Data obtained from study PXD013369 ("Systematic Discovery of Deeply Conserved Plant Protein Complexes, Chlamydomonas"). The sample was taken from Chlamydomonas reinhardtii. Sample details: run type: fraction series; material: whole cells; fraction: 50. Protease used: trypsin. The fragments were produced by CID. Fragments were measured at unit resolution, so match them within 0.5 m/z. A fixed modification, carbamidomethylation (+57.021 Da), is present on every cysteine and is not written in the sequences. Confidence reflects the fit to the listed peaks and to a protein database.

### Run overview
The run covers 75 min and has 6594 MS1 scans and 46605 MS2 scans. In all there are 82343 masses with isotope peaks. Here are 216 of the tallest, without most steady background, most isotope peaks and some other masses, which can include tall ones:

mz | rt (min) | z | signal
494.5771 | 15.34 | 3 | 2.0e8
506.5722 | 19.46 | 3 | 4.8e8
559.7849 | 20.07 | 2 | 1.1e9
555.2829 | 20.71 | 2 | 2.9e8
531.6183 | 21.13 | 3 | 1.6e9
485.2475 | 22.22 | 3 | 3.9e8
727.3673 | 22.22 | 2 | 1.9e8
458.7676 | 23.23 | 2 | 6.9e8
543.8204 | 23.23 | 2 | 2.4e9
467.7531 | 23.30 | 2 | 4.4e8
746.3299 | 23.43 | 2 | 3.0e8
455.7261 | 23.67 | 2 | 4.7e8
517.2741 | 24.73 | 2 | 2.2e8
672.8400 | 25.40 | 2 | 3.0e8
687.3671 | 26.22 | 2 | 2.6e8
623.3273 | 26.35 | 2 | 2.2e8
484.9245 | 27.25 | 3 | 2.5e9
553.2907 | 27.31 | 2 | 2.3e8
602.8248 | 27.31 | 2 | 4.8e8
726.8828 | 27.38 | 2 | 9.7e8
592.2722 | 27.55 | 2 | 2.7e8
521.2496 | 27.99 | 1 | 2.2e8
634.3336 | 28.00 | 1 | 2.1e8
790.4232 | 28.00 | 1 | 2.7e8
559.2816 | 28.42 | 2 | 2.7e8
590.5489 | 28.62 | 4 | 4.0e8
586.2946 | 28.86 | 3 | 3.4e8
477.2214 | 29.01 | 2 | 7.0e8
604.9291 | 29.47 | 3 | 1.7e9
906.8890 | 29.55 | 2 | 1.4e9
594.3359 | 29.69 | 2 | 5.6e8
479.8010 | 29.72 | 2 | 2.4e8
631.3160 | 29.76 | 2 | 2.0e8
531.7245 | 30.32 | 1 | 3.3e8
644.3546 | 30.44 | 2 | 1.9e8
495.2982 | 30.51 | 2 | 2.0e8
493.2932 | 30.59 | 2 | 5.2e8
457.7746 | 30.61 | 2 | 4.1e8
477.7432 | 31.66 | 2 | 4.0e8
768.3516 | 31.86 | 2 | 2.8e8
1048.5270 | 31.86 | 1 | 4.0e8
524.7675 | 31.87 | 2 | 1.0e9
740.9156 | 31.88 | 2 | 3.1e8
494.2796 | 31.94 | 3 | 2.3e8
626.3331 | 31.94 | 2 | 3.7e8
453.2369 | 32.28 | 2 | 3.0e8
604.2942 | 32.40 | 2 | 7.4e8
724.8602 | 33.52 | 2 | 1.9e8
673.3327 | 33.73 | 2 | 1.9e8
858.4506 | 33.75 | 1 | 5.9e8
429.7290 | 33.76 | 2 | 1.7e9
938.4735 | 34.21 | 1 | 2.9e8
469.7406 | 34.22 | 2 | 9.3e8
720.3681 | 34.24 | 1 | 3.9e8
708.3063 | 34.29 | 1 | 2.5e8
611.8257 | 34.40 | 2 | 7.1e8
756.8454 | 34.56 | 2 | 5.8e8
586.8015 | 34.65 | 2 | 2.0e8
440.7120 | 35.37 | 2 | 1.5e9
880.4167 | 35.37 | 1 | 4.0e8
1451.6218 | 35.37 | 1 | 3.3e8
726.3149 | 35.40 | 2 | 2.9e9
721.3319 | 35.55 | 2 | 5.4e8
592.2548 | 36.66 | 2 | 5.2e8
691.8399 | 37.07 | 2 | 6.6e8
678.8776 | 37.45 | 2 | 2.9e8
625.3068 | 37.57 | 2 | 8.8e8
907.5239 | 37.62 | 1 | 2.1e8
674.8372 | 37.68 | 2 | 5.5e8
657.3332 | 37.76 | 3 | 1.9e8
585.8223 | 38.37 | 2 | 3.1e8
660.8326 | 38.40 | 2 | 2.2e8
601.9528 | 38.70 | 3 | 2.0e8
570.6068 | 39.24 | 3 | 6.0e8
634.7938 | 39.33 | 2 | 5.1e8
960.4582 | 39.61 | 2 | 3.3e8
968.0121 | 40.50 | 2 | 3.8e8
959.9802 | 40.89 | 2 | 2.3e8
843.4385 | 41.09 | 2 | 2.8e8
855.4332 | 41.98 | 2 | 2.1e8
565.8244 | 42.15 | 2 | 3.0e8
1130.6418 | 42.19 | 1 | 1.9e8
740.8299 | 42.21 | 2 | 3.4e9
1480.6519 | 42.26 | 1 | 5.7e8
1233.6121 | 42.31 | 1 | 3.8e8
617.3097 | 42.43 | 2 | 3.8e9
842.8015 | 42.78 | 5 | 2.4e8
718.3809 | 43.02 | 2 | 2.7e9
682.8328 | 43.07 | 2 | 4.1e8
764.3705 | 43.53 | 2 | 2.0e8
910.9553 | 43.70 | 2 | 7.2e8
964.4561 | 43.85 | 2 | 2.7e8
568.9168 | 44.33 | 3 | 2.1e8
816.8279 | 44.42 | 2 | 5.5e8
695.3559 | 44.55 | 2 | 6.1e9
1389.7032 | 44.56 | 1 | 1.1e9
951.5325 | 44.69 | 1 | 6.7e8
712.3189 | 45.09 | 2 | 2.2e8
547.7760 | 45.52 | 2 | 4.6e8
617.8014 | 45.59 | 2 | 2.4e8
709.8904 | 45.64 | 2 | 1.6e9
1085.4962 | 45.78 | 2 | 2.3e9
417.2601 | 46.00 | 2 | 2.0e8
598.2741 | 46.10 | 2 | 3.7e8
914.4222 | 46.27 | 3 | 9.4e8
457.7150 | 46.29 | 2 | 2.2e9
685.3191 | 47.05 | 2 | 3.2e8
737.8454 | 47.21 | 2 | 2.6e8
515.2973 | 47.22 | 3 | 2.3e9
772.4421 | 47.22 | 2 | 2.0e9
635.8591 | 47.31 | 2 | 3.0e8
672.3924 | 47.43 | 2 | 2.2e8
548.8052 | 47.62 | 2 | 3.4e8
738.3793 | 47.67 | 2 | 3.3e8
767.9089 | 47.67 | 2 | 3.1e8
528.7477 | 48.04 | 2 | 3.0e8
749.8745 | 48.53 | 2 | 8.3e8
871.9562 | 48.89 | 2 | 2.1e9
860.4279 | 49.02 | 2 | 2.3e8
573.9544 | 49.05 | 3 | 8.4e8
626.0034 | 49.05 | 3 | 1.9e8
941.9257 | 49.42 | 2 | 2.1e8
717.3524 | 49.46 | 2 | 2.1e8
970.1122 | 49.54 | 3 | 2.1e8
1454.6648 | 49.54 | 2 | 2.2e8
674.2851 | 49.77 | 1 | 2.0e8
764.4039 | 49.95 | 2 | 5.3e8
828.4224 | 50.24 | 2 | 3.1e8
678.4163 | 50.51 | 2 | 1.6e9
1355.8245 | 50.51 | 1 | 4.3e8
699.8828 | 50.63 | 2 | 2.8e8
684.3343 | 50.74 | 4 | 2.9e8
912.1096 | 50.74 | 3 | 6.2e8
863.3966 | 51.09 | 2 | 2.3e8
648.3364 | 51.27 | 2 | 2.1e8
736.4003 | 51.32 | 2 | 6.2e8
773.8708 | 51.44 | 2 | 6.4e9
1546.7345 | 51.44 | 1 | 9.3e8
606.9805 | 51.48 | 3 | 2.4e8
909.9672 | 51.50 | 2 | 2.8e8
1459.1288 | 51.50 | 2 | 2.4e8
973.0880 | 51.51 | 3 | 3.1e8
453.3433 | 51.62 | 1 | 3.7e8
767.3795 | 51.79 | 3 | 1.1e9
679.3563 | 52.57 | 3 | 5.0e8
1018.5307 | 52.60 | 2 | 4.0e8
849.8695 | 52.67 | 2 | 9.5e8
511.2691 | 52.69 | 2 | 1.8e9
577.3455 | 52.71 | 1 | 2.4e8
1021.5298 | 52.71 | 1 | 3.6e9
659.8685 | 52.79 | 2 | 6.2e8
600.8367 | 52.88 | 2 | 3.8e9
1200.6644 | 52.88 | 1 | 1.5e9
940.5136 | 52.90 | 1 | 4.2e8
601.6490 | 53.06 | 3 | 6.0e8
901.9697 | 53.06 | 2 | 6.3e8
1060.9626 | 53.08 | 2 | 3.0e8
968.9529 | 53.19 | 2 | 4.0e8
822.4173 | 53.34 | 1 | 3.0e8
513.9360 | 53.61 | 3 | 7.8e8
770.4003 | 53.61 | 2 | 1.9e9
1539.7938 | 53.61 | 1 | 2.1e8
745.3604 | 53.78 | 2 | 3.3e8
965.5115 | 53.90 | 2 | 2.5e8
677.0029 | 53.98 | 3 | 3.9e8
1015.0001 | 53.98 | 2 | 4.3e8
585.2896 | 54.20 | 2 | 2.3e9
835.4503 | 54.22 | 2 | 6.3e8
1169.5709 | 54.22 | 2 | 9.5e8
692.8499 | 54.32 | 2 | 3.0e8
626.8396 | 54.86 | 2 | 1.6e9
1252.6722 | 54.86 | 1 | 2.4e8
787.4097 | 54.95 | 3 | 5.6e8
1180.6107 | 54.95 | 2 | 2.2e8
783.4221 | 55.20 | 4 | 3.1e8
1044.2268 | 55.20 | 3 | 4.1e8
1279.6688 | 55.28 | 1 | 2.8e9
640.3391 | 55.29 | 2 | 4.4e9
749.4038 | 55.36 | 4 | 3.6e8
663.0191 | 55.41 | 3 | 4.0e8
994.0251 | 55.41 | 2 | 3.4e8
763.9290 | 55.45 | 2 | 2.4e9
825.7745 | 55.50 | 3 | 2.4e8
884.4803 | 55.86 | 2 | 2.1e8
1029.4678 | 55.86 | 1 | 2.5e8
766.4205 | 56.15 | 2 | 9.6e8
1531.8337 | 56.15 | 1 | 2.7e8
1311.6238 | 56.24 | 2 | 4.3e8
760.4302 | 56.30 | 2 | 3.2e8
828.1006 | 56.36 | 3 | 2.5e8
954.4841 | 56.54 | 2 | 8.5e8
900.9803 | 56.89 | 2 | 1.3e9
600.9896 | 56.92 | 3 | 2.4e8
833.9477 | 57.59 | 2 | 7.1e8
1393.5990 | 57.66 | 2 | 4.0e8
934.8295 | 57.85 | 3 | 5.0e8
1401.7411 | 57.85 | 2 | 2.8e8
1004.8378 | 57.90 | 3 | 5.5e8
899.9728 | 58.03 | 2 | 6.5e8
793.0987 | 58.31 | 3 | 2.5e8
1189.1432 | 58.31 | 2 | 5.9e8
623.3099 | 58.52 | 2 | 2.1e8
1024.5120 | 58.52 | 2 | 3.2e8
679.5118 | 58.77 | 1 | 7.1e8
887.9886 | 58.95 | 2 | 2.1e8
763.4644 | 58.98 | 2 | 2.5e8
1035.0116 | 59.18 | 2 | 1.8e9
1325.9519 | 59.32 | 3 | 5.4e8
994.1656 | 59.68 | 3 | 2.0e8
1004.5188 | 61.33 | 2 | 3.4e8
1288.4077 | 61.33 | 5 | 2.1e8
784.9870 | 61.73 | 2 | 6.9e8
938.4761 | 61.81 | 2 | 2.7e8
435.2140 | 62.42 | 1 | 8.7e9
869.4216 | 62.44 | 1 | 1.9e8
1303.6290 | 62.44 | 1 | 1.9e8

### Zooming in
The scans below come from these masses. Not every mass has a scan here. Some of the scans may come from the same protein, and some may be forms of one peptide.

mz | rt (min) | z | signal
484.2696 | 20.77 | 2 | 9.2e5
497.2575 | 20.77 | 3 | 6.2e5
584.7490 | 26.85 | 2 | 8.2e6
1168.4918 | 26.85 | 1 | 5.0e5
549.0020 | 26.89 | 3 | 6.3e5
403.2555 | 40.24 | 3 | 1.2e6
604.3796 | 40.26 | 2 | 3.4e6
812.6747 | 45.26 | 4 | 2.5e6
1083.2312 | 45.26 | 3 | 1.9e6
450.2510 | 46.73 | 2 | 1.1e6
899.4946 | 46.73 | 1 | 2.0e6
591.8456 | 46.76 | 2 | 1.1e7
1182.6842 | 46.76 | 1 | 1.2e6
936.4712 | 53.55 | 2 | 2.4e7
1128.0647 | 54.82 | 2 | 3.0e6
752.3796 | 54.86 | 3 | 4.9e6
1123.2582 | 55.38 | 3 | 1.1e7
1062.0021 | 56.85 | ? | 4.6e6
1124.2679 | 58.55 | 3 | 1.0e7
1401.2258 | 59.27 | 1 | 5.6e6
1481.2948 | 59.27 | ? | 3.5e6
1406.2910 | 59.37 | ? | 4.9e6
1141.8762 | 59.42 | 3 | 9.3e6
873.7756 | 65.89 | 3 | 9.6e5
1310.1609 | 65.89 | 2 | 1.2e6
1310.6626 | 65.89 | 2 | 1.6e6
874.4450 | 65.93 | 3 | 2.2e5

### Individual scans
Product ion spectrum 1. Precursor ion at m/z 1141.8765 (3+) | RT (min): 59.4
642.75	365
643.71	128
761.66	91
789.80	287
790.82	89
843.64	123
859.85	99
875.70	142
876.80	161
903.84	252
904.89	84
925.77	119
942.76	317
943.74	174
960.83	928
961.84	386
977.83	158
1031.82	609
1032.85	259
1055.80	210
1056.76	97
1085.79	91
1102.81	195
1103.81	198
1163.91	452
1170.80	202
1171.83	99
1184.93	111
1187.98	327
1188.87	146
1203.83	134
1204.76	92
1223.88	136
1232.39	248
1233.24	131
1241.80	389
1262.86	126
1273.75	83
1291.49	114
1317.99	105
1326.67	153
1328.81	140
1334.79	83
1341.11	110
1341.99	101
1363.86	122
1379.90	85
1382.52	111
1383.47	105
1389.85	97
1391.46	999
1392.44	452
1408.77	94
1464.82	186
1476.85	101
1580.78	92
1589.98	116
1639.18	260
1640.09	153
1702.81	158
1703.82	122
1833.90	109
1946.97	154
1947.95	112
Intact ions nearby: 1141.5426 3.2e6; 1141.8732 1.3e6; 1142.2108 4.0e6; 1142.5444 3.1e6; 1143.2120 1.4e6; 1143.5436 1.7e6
Putative peptide: AEATDVANAVLDGTDCVMLSGETAAGNFPVEAVK with an M+1 precursor
Confidence: 0.98
From: Pyruvate kinase (CHLRE_12g533550v5, A8IVR6)
Identified fragments: b(28)++ = 1391.46, y(9)+ = 960.83, y(10)+ = 1031.82, y(9)+ isotope = 961.84, y(6)+ = 642.75, b(24)-H2O++ = 1187.98, b(10)+ = 942.76, y(7)+ = 789.80, b(33)++ = 1639.18, y(10)+ isotope = 1032.85, y(8)+ = 903.84, b(25)++ or y(24)-H2O++ = 1232.39, b(11)+ = 1055.80, b(12)+ = 1170.80, y(11)+ = 1102.81, b(10)+ isotope = 943.74, b(19)+ = 1946.97, b(14)+ = 1328.81, y(12)+ = 1203.83, y(6)+ isotope = 643.71, b(9)+ = 843.64, b(10)-NH3+ = 925.77, y(16)+ = 1589.98, b(19)+ isotope = 1947.95, y(23)++ = 1184.93, b(28)-H2O++ = 1382.52, b(18)+ = 1833.90, y(15)+ = 1476.85, b(12)+ isotope = 1171.83, y(14)+ = 1389.85, b(11)+ isotope = 1056.76, y(12)+ isotope = 1204.76, y(11)-NH3+ = 1085.79, y(7)+ isotope = 790.82, y(8)+ isotope = 904.89

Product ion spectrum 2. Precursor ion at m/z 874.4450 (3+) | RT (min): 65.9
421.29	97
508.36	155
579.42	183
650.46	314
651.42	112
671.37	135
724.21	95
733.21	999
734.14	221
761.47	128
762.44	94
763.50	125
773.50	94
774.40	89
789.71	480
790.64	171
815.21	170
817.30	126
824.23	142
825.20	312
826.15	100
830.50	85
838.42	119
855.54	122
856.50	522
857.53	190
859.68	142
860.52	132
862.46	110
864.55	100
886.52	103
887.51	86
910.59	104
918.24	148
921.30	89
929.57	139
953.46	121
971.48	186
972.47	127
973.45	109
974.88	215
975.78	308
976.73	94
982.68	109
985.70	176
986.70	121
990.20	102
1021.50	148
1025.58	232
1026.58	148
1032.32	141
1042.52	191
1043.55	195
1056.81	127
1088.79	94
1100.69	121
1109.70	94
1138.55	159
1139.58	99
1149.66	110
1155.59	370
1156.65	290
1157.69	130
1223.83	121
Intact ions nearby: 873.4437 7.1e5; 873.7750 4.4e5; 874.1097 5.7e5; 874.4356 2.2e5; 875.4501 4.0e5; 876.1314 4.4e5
Putative peptide: DVDDLINWALPNDIDFIAASFVR with an M+2 precursor
Confidence: 0.80
Alternatives: DVDDLINWALPN(deam)DIDFIAASFVR with an M+1 precursor (prob. 0.10)
The extra dalton could be deamidation or an isotope peak.
From: Pyruvate kinase (CHLRE_12g533550v5, A8IVR6)
Identified fragments, taking the likeliest candidate: y(13)++ = 733.21, y(14)++ = 789.71, b(10)+ = 1155.59, y(6)+ = 650.46, y(15)++ = 825.20, b(10)+ isotope = 1156.65, y(9)+ = 1025.58, b(9)+ = 1042.52, b(8)+ = 971.48, y(5)+ = 579.42, b(17)++ = 985.70, b(10)-NH3+ or y(10)+ = 1138.55, y(4)+ = 508.36, y(16)++ = 918.24, y(9)+ isotope = 1026.58, b(6)+ = 671.37, b(8)+ isotope = 972.47, b(19)++ = 1056.81, y(7)+ = 763.50, b(15)++ = 855.54, b(8)-H2O+ = 953.46, y(6)+ isotope = 651.42, y(8)+ = 910.59, y(3)+ = 421.29

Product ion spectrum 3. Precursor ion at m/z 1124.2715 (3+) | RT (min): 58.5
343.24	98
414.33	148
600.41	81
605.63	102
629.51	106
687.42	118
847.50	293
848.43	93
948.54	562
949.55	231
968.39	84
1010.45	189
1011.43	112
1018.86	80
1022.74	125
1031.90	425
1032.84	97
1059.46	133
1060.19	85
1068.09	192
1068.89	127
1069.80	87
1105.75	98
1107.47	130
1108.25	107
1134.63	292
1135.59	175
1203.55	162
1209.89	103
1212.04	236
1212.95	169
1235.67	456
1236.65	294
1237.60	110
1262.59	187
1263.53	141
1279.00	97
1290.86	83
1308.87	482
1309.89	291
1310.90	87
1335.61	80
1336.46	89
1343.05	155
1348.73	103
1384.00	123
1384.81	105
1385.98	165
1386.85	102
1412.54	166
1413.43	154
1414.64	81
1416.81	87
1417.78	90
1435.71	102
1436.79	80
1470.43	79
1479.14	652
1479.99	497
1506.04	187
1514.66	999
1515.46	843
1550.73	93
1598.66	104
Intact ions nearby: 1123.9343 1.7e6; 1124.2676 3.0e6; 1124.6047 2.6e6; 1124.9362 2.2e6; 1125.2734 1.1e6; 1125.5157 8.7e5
Putative peptide: YRPLVPVLTVAVPVLTTDSLTWTCSGEAPAR with an M+1 precursor
Confidence: 0.99
From: Pyruvate kinase (CHLRE_12g533550v5, A8IVR6)
Identified fragments: b(28)++ = 1514.66, b(27)++ = 1479.14, y(9)+ = 948.54, b(12)+ = 1308.87, y(11)+ = 1235.67, y(19)++ = 1031.90, y(11)+ isotope = 1236.65, y(8)+ = 847.50, y(10)+ = 1134.63, b(12)+ isotope = 1309.89, b(22)++ = 1212.04, y(9)+ isotope = 949.55, b(20)++ = 1068.09, b(23)++ = 1262.59, y(10)+ isotope = 1135.59, b(25)++ = 1385.98, y(4)+ = 414.33, b(20)-H2O++ = 1059.46, b(9)-NH3+ or y(19)-H2O++ = 1022.74, y(7)+ = 687.42, b(5)+ = 629.51, b(30)++ = 1598.66, b(11)+ = 1209.89, y(12)+ = 1348.73, y(13)+ = 1435.71, b(11)++ = 605.63, y(3)+ = 343.24, y(14)+ = 1550.73, y(8)+ isotope = 848.43, y(13)-H2O+ = 1417.78, b(18)++ = 968.39, b(12)-H2O+ = 1290.86, y(6)+ = 600.41, y(13)+ isotope = 1436.79

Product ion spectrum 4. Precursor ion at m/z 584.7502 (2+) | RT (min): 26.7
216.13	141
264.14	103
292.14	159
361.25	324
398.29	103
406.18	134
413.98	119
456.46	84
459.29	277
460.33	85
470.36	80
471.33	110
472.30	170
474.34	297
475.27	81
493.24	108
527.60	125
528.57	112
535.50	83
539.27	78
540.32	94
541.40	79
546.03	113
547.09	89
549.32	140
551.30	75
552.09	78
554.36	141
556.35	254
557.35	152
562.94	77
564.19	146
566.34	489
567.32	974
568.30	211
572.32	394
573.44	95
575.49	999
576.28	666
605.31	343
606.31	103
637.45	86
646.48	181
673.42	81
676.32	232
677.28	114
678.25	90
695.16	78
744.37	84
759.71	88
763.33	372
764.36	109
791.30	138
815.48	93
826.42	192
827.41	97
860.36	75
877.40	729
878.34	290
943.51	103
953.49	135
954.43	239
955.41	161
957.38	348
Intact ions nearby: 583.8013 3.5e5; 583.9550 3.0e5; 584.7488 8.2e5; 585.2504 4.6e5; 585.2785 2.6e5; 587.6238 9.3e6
Putative peptide: CMNSAMLGER
Confidence: 0.99
From: Pyruvate kinase (CHLRE_12g533550v5, A8IVR6)
Identified fragments: precursor-H2O++ = 575.49, y(8)+ = 877.40, y(7)+ = 763.33, y(5)+ = 605.31, y(3)+ = 361.25, y(4)+ = 474.34, y(8)+ isotope = 878.34, y(6)+ = 676.32, b(2)+ = 292.14, b(5)+ = 564.19, b(7)-NH3+ = 791.30, b(3)+ = 406.18, y(6)+ isotope = 677.28, y(7)+ isotope = 764.36, b(4)+ = 493.24, y(5)+ isotope = 606.31, a(2)+ = 264.14, y(4)+ isotope = 475.27, b(6)+ = 695.16, y(8)-NH3+ = 860.36

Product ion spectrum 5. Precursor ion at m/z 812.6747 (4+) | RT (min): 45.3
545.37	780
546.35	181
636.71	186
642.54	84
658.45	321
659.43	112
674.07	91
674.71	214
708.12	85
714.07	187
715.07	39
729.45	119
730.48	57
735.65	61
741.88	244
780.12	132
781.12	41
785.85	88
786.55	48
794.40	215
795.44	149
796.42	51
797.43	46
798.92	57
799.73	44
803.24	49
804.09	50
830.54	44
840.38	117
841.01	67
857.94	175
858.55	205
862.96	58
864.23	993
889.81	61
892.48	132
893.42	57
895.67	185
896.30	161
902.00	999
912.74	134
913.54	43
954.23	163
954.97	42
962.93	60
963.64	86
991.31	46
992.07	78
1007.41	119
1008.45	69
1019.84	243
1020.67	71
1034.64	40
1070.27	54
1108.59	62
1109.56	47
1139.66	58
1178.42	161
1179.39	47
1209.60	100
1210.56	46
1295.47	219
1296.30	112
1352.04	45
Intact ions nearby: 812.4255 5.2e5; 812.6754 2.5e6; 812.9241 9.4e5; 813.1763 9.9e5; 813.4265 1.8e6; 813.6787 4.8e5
Putative peptide: TGTLKDGKPVQLTAGQEVTITTDYALPGDEK with an M+1 precursor
Confidence: 0.98
From: Pyruvate kinase (CHLRE_12g533550v5, A8IVR6)
Identified fragments: b(25)+++ = 864.23, y(5)+ = 545.37, y(6)+ = 658.45, b(20)++ = 1019.84, b(25)++ = 1295.47, b(21)+++ = 714.07, y(5)+ isotope = 546.35, b(19)-H2O++ or y(18)++ = 954.23, b(23)++ = 1178.42, b(18)++ = 912.74, y(8)+ = 892.48, y(7)+ = 729.45, y(9)+ = 1007.41, b(24)+++ = 840.38, y(6)+ isotope = 659.43, y(11)+ = 1209.60, b(19)+++ = 642.54, y(9)+ isotope = 1008.45, y(10)+ = 1108.59, b(17)++ = 862.96, y(8)+ isotope = 893.42, y(7)+ isotope = 730.48, b(21)++ = 1070.27, y(10)+ isotope = 1109.56, y(11)+ isotope = 1210.56, b(26)++ = 1352.04

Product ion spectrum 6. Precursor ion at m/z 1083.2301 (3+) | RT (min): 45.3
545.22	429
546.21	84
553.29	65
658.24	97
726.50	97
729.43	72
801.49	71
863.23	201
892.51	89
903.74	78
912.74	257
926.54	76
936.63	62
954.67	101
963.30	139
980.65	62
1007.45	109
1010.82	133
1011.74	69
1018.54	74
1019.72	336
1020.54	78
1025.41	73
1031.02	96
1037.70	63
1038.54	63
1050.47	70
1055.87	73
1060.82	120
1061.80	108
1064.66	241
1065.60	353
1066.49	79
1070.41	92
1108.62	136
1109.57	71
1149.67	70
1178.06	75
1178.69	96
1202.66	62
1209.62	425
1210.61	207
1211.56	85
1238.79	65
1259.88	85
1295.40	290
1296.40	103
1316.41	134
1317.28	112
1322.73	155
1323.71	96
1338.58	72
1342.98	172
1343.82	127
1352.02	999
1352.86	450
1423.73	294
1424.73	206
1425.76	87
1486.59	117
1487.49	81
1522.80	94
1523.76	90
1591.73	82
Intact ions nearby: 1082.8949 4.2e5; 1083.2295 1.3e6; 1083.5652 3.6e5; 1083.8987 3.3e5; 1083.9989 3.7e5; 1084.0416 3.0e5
Putative peptide: TGTLKDGKPVQLTAGQEVTITTDYALPGDEK with an M+1 precursor
Confidence: 0.98
From: Pyruvate kinase (CHLRE_12g533550v5, A8IVR6)
Identified fragments: b(26)++ = 1352.02, y(5)+ = 545.22, y(11)+ = 1209.62, b(20)++ = 1019.72, y(13)+ = 1423.73, b(25)++ = 1295.40, b(18)++ = 912.74, y(11)+ isotope = 1210.61, y(13)+ isotope = 1424.73, b(17)++ = 863.23, b(26)-H2O++ = 1342.98, y(12)+ = 1322.73, b(19)++ = 963.30, y(10)+ or b(11)-NH3+ = 1108.62, y(25)++ = 1316.41, b(20)-H2O++ = 1010.82, b(29)++ = 1486.59, y(9)+ = 1007.45, y(18)++ = 954.67, y(6)+ = 658.24, y(12)+ isotope = 1323.71, y(14)+ = 1522.80, b(21)++ = 1070.41, y(14)+ isotope = 1523.76, y(8)+ = 892.51, b(24)++ = 1259.88, y(5)+ isotope = 546.21, b(18)-H2O++ = 903.74, b(23)++ = 1178.06, y(7)+ = 729.43, b(8)+ = 801.49, b(12)+ = 1238.79, b(10)-NH3+ = 980.65

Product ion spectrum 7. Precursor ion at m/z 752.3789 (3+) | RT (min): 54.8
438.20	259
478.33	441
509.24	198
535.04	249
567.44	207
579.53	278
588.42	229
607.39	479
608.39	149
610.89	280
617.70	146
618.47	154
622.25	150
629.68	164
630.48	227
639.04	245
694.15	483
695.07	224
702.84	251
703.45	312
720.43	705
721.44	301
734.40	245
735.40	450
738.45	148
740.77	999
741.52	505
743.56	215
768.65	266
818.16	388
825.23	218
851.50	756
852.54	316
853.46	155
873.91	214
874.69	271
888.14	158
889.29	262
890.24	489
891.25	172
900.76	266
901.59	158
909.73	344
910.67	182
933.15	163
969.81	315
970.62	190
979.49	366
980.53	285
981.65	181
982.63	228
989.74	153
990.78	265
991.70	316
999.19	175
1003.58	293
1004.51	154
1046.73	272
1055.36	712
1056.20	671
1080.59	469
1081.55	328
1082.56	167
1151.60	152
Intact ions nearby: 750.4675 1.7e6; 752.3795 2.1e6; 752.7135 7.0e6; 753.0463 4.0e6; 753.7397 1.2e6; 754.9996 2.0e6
Putative peptide: CNYAGKPVITATQMLESMIK
Confidence: 0.99
From: Pyruvate kinase (CHLRE_12g533550v5, A8IVR6)
Identified fragments: y(7)+ = 851.50, b(19)++ = 1055.36, y(6)+ = 720.43, y(5)+ = 607.39, y(9)+ = 1080.59, y(4)+ = 478.33, y(8)+ = 979.49, y(17)++ = 909.73, y(9)+ isotope = 1081.55, y(7)+ isotope = 852.54, y(6)+ isotope = 721.44, b(9)+ = 1003.58, y(8)+ isotope = 980.53, b(11)-H2O++ = 579.53, b(14)++ = 768.65, b(3)+ = 438.20, b(13)++ = 702.84, b(12)++ = 639.04, b(11)++ = 588.42, b(15)++ = 825.23, b(4)+ = 509.24, b(17)++ = 933.15, b(9)+ isotope = 1004.51, y(10)+ = 1151.60, y(5)+ isotope = 608.39

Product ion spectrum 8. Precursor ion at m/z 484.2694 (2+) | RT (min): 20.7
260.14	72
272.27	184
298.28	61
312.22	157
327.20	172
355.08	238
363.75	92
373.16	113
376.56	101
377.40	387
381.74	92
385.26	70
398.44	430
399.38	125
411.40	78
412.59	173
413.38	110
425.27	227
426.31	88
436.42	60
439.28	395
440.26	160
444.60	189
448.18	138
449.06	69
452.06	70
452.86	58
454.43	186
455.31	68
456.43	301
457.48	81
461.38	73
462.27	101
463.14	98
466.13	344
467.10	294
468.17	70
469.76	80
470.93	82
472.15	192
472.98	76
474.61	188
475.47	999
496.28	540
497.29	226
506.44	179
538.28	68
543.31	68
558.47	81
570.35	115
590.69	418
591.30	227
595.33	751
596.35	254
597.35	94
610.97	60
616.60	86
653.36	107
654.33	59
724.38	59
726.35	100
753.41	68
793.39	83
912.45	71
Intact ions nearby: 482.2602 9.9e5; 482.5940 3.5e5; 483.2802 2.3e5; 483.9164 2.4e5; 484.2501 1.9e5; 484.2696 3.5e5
Putative peptide: GDSIVALHR
Confidence: 0.99
From: Pyruvate kinase (CHLRE_12g533550v5, A8IVR6)
Identified fragments: precursor-H2O++ = 475.47, y(5)+ = 595.33, y(4)+ = 496.28, y(7)++ = 398.44, y(5)+ isotope = 596.35, b(4)-H2O+ or y(6)++ = 355.08, y(3)+ = 425.27, y(4)+ isotope = 497.29, b(5)+ = 472.15, y(2)+ = 312.22, b(4)+ = 373.16, y(3)+ isotope = 426.31, b(8)+ = 793.39, b(5)+ isotope = 472.98, b(3)+ = 260.14, b(6)+ = 543.31, y(5)++ = 298.28

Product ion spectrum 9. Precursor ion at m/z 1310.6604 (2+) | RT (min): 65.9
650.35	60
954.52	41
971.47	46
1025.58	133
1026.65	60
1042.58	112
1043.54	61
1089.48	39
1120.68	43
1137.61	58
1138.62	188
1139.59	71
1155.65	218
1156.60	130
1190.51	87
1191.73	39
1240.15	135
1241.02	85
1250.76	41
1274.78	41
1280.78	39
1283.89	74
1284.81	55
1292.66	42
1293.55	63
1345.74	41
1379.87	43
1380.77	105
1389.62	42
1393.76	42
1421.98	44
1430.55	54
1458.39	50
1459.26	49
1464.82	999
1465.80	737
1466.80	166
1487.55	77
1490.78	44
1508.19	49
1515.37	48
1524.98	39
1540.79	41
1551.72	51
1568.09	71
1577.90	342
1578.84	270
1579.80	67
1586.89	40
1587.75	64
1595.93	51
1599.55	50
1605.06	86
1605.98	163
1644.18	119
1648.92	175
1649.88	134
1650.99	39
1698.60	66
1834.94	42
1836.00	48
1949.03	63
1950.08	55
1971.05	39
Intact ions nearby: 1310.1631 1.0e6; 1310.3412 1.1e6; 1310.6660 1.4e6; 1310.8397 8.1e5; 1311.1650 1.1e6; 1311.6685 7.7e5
Putative peptide: DVDDLINWALPNDIDFIAASFVR with an M+1 precursor
Confidence: 0.80
Alternatives: DVDDLINWALPN(deam)DIDFIAASFVR (prob. 0.05)
The extra dalton could be deamidation or an isotope peak.
From: Pyruvate kinase (CHLRE_12g533550v5, A8IVR6)
Identified fragments, taking the likeliest candidate: y(13)+ = 1464.82, y(13)+ isotope = 1465.80, y(14)+ = 1577.90, y(14)+ isotope = 1578.84, b(10)+ = 1155.65, b(10)-NH3+ or y(10)+ = 1138.62, y(15)+ = 1648.92, y(15)+ isotope = 1649.88, y(9)+ = 1025.58, b(10)+ isotope = 1156.60, b(9)+ = 1042.58, y(17)+ = 1949.03, b(9)+ isotope = 1043.54, y(9)+ isotope = 1026.65, y(6)+ = 650.35, b(10)-H2O+ = 1137.61, y(17)+ isotope = 1950.08, y(16)+ isotope = 1836.00, b(8)+ = 971.47, y(10)-H2O+ = 1120.68, y(16)+ = 1834.94, b(8)-NH3+ = 954.52

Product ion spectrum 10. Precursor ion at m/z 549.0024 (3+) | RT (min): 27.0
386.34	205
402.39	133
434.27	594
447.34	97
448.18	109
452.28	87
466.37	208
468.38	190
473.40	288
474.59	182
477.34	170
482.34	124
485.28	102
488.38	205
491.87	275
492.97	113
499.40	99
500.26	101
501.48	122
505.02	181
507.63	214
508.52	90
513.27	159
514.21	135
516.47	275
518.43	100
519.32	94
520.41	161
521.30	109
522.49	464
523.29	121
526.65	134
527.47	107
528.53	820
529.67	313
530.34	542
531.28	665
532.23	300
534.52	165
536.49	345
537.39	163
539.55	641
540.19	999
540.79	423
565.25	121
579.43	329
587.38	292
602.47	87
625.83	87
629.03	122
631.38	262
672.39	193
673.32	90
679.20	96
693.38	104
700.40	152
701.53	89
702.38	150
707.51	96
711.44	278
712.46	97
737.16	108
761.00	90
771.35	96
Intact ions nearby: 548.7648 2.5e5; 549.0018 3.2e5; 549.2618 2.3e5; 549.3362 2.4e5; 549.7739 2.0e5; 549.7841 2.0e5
Putative peptide: TAHKVHASLIVVLTR
Confidence: 0.90
From: Pyruvate kinase (CHLRE_12g533550v5, A8IVR6)
Identified fragments: b(11)++ = 579.43, y(5)+ = 587.38, b(9)++ = 473.40, y(4)+ = 488.38, y(6)+ = 700.40, b(12)++ = 629.03, y(13)++ = 737.16, y(6)+ isotope = 701.53

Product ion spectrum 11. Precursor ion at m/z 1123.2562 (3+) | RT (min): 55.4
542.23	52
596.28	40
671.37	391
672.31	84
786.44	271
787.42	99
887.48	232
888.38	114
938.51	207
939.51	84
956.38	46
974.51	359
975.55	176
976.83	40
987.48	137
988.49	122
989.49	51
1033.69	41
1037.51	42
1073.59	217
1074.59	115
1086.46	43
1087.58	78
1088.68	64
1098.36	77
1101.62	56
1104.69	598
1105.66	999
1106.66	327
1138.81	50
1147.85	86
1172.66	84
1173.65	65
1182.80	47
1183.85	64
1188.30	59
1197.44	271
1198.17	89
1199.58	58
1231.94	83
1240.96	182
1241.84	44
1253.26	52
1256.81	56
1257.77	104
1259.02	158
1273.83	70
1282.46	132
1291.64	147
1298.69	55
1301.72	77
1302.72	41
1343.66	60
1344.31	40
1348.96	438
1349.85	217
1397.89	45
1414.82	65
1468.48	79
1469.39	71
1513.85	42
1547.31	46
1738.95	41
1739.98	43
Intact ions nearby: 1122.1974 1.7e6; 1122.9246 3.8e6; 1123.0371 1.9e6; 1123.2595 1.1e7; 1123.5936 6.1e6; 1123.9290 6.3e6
Putative peptide: LAQDVKPGSQILCADGSIVLEVVSTDPAAGTVR with an M+1 precursor
Confidence: 0.80
From: Pyruvate kinase (CHLRE_12g533550v5, A8IVR6), if the peptide is right
Identified fragments: b(26)++ = 1348.96, y(7)+ = 671.37, y(10)+ = 974.51, b(23)++ = 1197.44, y(8)+ = 786.44, y(9)+ = 887.48, y(11)+ = 1073.59, b(24)++ = 1240.96, y(10)+ isotope = 975.55, b(25)++ = 1291.64, b(25)-H2O++ = 1282.46, y(11)+ isotope = 1074.59, y(9)+ isotope = 888.38, y(8)+ isotope = 787.42, b(22)++ = 1147.85, y(7)+ isotope = 672.31, y(12)+ = 1172.66, b(24)-H2O++ = 1231.94, b(29)++ = 1468.48, y(13)+ = 1301.72, b(21)++ = 1098.36, y(12)+ isotope = 1173.65, y(14)+ = 1414.82, b(23)-H2O++ = 1188.30, b(22)-H2O++ = 1138.81, b(31)++ = 1547.31, y(15)+ = 1513.85, b(20)++ = 1033.69, y(13)+ isotope = 1302.72

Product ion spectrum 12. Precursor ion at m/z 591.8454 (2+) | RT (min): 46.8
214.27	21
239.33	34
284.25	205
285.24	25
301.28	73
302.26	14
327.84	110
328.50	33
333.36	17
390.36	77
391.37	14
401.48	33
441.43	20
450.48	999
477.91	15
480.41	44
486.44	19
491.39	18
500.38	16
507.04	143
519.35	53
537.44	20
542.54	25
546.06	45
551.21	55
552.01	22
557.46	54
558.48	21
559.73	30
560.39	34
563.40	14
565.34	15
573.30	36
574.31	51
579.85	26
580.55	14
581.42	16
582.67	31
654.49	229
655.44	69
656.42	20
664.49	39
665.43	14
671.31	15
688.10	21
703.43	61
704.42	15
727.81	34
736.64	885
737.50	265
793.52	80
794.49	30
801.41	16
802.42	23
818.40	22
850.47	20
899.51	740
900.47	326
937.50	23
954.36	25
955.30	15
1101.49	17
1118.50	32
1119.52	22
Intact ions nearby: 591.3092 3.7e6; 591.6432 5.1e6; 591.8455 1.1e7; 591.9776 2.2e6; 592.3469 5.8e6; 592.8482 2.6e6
Putative peptide: GLIPVLAEGSAR
Confidence: 0.99
From: Pyruvate kinase (CHLRE_12g533550v5, A8IVR6)
Identified fragments: y(9)++ = 450.48, y(9)+ = 899.51, y(9)+ isotope = 900.47, b(3)+ = 284.25, y(10)++ = 507.04, b(8)+ = 793.52, y(4)+ = 390.36, y(7)+ = 703.43, y(5)+ = 519.35, b(5)+ = 480.41, b(7)+ = 664.49, y(6)-NH3+ = 573.30, b(8)+ isotope = 794.49, b(10)+ = 937.50, y(8)+ = 802.42, y(7)+ isotope = 704.42, y(4)+ isotope = 391.37, b(7)+ isotope = 665.43

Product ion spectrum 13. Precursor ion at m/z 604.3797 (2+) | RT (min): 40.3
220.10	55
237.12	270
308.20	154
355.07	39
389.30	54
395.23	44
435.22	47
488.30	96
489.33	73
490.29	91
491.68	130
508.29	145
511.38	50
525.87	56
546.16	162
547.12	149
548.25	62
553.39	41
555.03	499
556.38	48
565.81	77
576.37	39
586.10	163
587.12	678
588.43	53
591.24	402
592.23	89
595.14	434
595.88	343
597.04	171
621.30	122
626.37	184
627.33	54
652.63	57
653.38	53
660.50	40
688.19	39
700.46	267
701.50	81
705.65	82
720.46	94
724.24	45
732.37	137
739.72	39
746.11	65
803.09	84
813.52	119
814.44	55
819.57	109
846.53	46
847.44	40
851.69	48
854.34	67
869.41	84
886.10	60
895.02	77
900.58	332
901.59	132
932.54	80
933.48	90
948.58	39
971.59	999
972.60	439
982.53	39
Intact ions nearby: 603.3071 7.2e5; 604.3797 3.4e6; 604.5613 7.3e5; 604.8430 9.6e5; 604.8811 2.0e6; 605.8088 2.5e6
Putative peptide: VHASLIVVLTR
Confidence: 0.99
From: Pyruvate kinase (CHLRE_12g533550v5, A8IVR6)
Identified fragments: y(9)+ = 971.59, y(10)++ = 555.03, y(9)+ isotope = 972.60, precursor-H2O++ = 595.14, y(8)+ = 900.58, b(2)+ = 237.12, y(6)+ = 700.46, b(3)+ = 308.20, b(5)+ = 508.29, y(8)+ isotope = 901.59, b(6)+ = 621.30, y(7)+ = 813.52, b(8)+ = 819.57, y(4)+ = 488.30, b(7)+ = 720.46, b(5)-H2O+ = 490.29, y(6)+ isotope = 701.50, b(9)+ = 932.54, y(7)+ isotope = 814.44, b(2)-NH3+ = 220.10, y(3)+ = 389.30, b(4)+ = 395.23

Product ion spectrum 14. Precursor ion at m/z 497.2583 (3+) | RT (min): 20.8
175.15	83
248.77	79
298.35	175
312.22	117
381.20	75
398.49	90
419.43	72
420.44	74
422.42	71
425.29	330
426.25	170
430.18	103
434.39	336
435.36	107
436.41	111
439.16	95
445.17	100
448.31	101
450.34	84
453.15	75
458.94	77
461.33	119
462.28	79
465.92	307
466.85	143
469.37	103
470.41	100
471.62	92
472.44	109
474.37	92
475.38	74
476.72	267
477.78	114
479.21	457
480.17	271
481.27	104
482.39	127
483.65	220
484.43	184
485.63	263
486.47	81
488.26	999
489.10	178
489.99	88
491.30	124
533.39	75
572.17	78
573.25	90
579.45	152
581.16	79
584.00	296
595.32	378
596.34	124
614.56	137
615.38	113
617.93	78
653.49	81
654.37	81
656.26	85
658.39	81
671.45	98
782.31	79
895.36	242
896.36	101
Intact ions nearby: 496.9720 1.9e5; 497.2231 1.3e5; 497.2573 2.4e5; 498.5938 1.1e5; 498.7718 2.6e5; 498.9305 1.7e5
Compared with scan 8, the neutral mass is about 522.23 Da heavier. Shared peaks include that scan's y(2)+, y(3)+, y(5)+ and y(7)++. Shifted by that mass: scan 8's b(3)+ to 782.31 (b(7)+ here), b(4)+ to 895.36 (b(8)+ here).
Putative peptide: YCAKGDSIVALHR
Confidence: 0.99
From: Pyruvate kinase (CHLRE_12g533550v5, A8IVR6)
Identified fragments: y(4)-NH3+ = 479.21, y(5)+ = 595.32, y(3)+ = 425.29, y(11)++ = 584.00, b(8)+ = 895.36, y(5)++ or y(8)-H2O+++ = 298.35, y(5)+ isotope = 596.34, y(2)+ = 312.22, b(8)++ = 448.31, b(8)+ isotope = 896.36, y(7)++ = 398.49, y(1)+ = 175.15, b(12)++ = 658.39, y(4)++ = 248.77, b(7)+ = 782.31, b(10)++ = 533.39

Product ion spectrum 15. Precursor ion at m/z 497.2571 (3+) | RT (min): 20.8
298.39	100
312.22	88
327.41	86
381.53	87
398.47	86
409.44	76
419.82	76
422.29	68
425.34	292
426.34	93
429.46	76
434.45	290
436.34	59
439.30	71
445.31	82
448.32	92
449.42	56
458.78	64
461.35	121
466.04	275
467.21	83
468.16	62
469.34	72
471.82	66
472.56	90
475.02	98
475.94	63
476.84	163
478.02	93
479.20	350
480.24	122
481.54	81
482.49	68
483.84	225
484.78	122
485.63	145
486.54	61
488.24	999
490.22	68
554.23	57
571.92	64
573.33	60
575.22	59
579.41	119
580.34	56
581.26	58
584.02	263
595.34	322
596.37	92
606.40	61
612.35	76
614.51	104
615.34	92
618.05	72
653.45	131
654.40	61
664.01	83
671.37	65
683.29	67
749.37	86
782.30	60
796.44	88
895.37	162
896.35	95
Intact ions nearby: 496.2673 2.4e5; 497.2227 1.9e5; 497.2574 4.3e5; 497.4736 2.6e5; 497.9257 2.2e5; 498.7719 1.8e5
Same precursor as scan 14 and at about the same time. Shared peaks include that scan's b(7)+, b(8)+, b(8)++, y(2)+, y(3)+, y(5)+, y(7)++ and y(11)++.
Putative peptide: YCAKGDSIVALHR
Confidence: 0.99
From: Pyruvate kinase (CHLRE_12g533550v5, A8IVR6)
Identified fragments: y(4)-NH3+ = 479.20, y(5)+ = 595.34, y(3)+ = 425.34, y(11)++ = 584.02, b(8)+ = 895.37, y(4)-NH3+ isotope = 480.24, y(5)++ or y(8)-H2O+++ = 298.39, b(8)+ isotope = 896.35, y(3)+ isotope = 426.34, b(8)++ = 448.32, y(5)+ isotope = 596.37, y(2)+ = 312.22, y(7)++ = 398.47, y(12)++ = 664.01, b(7)+ = 782.30

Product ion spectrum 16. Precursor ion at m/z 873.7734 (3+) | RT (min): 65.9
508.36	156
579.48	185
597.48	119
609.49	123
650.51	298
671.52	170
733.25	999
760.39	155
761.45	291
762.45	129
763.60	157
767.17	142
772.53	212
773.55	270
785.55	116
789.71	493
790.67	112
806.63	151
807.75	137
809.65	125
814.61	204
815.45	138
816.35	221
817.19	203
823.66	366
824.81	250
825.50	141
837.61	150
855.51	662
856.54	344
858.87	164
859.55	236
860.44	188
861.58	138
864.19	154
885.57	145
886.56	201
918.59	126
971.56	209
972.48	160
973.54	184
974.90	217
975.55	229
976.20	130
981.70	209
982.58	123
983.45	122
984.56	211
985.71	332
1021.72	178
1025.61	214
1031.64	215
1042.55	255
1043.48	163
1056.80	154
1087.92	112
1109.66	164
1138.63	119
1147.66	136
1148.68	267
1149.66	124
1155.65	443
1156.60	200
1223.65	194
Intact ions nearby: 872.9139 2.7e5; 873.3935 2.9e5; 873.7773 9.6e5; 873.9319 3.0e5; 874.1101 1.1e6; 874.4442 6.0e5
Putative peptide: DVDDLINWALPNDIDFIAASFVR
Confidence: 0.99
From: Pyruvate kinase (CHLRE_12g533550v5, A8IVR6)
Identified fragments: y(13)++ = 733.25, b(15)++ = 855.51, y(14)++ = 789.71, b(10)+ = 1155.65, b(17)++ = 985.71, y(6)+ = 650.51, b(9)+ = 1042.55, y(18)++ = 1031.64, y(9)+ = 1025.61, b(8)+ = 971.56, b(10)+ isotope = 1156.60, y(5)+ = 579.48, b(9)+ isotope = 1043.48, b(8)+ isotope = 972.48, y(7)+ = 763.60, y(4)+ = 508.36, b(19)++ = 1056.80, y(10)+ or b(10)-NH3+ = 1138.63

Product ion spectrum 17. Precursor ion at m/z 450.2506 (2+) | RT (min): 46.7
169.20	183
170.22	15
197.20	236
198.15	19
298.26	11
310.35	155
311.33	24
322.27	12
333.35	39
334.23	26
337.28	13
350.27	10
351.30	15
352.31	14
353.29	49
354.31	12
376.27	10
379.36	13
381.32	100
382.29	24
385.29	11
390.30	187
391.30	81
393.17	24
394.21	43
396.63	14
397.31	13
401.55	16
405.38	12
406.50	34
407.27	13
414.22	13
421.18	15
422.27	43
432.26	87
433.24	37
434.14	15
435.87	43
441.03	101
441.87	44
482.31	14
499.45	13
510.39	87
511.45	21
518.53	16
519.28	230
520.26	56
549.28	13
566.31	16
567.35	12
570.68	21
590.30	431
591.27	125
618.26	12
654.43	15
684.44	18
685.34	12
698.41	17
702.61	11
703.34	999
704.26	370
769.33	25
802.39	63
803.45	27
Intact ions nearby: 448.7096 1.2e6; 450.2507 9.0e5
Against scan 12, this peptide measures about 283.19 Da lighter. The peaks in common include that scan's y(4)+, y(5)+, y(7)+ and y(8)+. Moved by the same mass: scan 12's b(5)+ to 197.20 (b(2)+ here), b(7)+ to 381.32 (b(4)+ here), b(8)+ to 510.39 (b(5)+ here).
Putative peptide: PVLAEGSAR
Confidence: 0.99
From: Pyruvate kinase (CHLRE_12g533550v5, A8IVR6)
Identified fragments: y(7)+ = 703.34, y(6)+ = 590.30, y(7)+ isotope = 704.26, b(2)+ = 197.20, y(5)+ = 519.28, y(4)+ = 390.30, a(2)+ = 169.20, b(3)+ = 310.35, y(6)+ isotope = 591.27, b(4)+ = 381.32, b(5)+ = 510.39, y(8)+ = 802.39, y(5)+ isotope = 520.26, a(4)+ = 353.29, y(3)+ = 333.35, y(8)+ isotope = 803.45, b(4)+ isotope = 382.29, b(5)+ isotope = 511.45

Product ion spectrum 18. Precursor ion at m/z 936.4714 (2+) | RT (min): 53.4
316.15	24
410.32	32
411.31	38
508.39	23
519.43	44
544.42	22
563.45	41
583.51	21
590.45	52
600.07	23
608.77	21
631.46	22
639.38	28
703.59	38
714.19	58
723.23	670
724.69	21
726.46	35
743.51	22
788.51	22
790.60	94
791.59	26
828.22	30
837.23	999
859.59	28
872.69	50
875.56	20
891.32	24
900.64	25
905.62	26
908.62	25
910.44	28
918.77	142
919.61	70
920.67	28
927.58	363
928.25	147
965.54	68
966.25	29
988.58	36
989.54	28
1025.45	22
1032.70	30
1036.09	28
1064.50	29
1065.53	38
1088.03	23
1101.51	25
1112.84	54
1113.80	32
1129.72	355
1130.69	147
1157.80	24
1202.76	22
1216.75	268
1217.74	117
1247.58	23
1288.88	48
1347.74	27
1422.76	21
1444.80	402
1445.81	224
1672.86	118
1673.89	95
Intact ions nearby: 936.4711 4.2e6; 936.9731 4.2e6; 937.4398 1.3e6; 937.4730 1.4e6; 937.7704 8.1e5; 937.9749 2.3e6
Putative peptide: QAPMPMSPLESLASSAVR
Confidence: 0.99
From: Pyruvate kinase (CHLRE_12g533550v5, A8IVR6)
Identified fragments: y(16)++ = 837.23, y(14)++ = 723.23, y(14)+ = 1444.80, precursor-H2O++ = 927.58, y(11)+ = 1129.72, y(12)+ = 1216.75, y(14)+ isotope = 1445.81, y(11)+ isotope = 1130.69, y(16)+ = 1672.86, y(12)+ isotope = 1217.74, y(16)+ isotope = 1673.89, y(8)+ = 790.60, y(6)+ = 590.45, y(17)++ = 872.69, y(5)+ = 519.43, b(10)-NH3+ = 1065.53, y(7)+ = 703.59, b(4)-NH3+ = 411.31, b(7)-NH3+ = 726.46, b(4)-H2O+ = 410.32, y(10)+ = 1032.70, b(6)-NH3+ = 639.38, y(13)+ = 1347.74, y(8)+ isotope = 791.59, b(5)-NH3+ = 508.39, b(7)+ = 743.51, y(15)++ = 788.51, b(14)-H2O+ = 1422.76

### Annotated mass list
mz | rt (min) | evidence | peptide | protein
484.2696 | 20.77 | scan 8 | GDSIVALHR | Pyruvate kinase (A8IVR6)
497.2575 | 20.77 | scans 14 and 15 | YCAKGDSIVALHR | Pyruvate kinase (A8IVR6)
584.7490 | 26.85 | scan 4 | CMNSAMLGER | Pyruvate kinase (A8IVR6)
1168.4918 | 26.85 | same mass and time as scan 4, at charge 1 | CMNSAMLGER | Pyruvate kinase (A8IVR6)
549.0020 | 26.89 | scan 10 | TAHKVHASLIVVLTR | Pyruvate kinase (A8IVR6)
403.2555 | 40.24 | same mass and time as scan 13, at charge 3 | VHASLIVVLTR | Pyruvate kinase (A8IVR6)
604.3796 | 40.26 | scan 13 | VHASLIVVLTR | Pyruvate kinase (A8IVR6)
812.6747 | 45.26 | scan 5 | TGTLKDGKPVQLTAGQEVTITTDYALPGDEK with an M+1 precursor | Pyruvate kinase (A8IVR6)
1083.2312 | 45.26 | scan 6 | TGTLKDGKPVQLTAGQEVTITTDYALPGDEK with an M+1 precursor | Pyruvate kinase (A8IVR6)
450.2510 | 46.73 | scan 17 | PVLAEGSAR | Pyruvate kinase (A8IVR6)
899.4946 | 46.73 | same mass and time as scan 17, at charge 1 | PVLAEGSAR | Pyruvate kinase (A8IVR6)
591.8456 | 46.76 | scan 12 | GLIPVLAEGSAR | Pyruvate kinase (A8IVR6)
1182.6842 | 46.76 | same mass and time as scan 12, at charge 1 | GLIPVLAEGSAR | Pyruvate kinase (A8IVR6)
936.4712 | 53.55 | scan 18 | QAPMPMSPLESLASSAVR | Pyruvate kinase (A8IVR6)
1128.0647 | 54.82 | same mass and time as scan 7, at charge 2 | CNYAGKPVITATQMLESMIK | Pyruvate kinase (A8IVR6)
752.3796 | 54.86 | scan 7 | CNYAGKPVITATQMLESMIK | Pyruvate kinase (A8IVR6)
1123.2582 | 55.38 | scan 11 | LAQDVKPGSQILCADGSIVLEVVSTDPAAGTVR with an M+1 precursor (uncertain) | Pyruvate kinase (A8IVR6), if the peptide is right
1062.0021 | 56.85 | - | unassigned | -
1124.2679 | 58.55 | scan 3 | YRPLVPVLTVAVPVLTTDSLTWTCSGEAPAR with an M+1 precursor | Pyruvate kinase (A8IVR6)
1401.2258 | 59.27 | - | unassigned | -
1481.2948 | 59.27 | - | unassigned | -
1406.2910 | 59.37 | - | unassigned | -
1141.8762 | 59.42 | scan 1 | AEATDVANAVLDGTDCVMLSGETAAGNFPVEAVK with an M+1 precursor | Pyruvate kinase (A8IVR6)
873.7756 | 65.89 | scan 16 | DVDDLINWALPNDIDFIAASFVR | Pyruvate kinase (A8IVR6)
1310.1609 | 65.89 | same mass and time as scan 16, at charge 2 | DVDDLINWALPNDIDFIAASFVR | Pyruvate kinase (A8IVR6)
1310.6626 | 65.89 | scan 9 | DVDDLINWALPNDIDFIAASFVR with an M+1 precursor (uncertain) | Pyruvate kinase (A8IVR6)
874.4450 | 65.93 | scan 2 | DVDDLINWALPNDIDFIAASFVR with an M+2 precursor (uncertain) | Pyruvate kinase (A8IVR6)

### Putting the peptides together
- Scans 1, 2, 3, 4, 5, 6, 7, 8, 9, 10, 12, 13, 14, 15, 16, 17 and 18: 13 peptides of Pyruvate kinase (CHLRE_12g533550v5, A8IVR6). These scans cover residues 90-120, 164-173, 192-214, 285-304, 311-344, 369-401, 412-442, 449-460 and 483-495 of its 508 residues. Scan 11 may belong here too.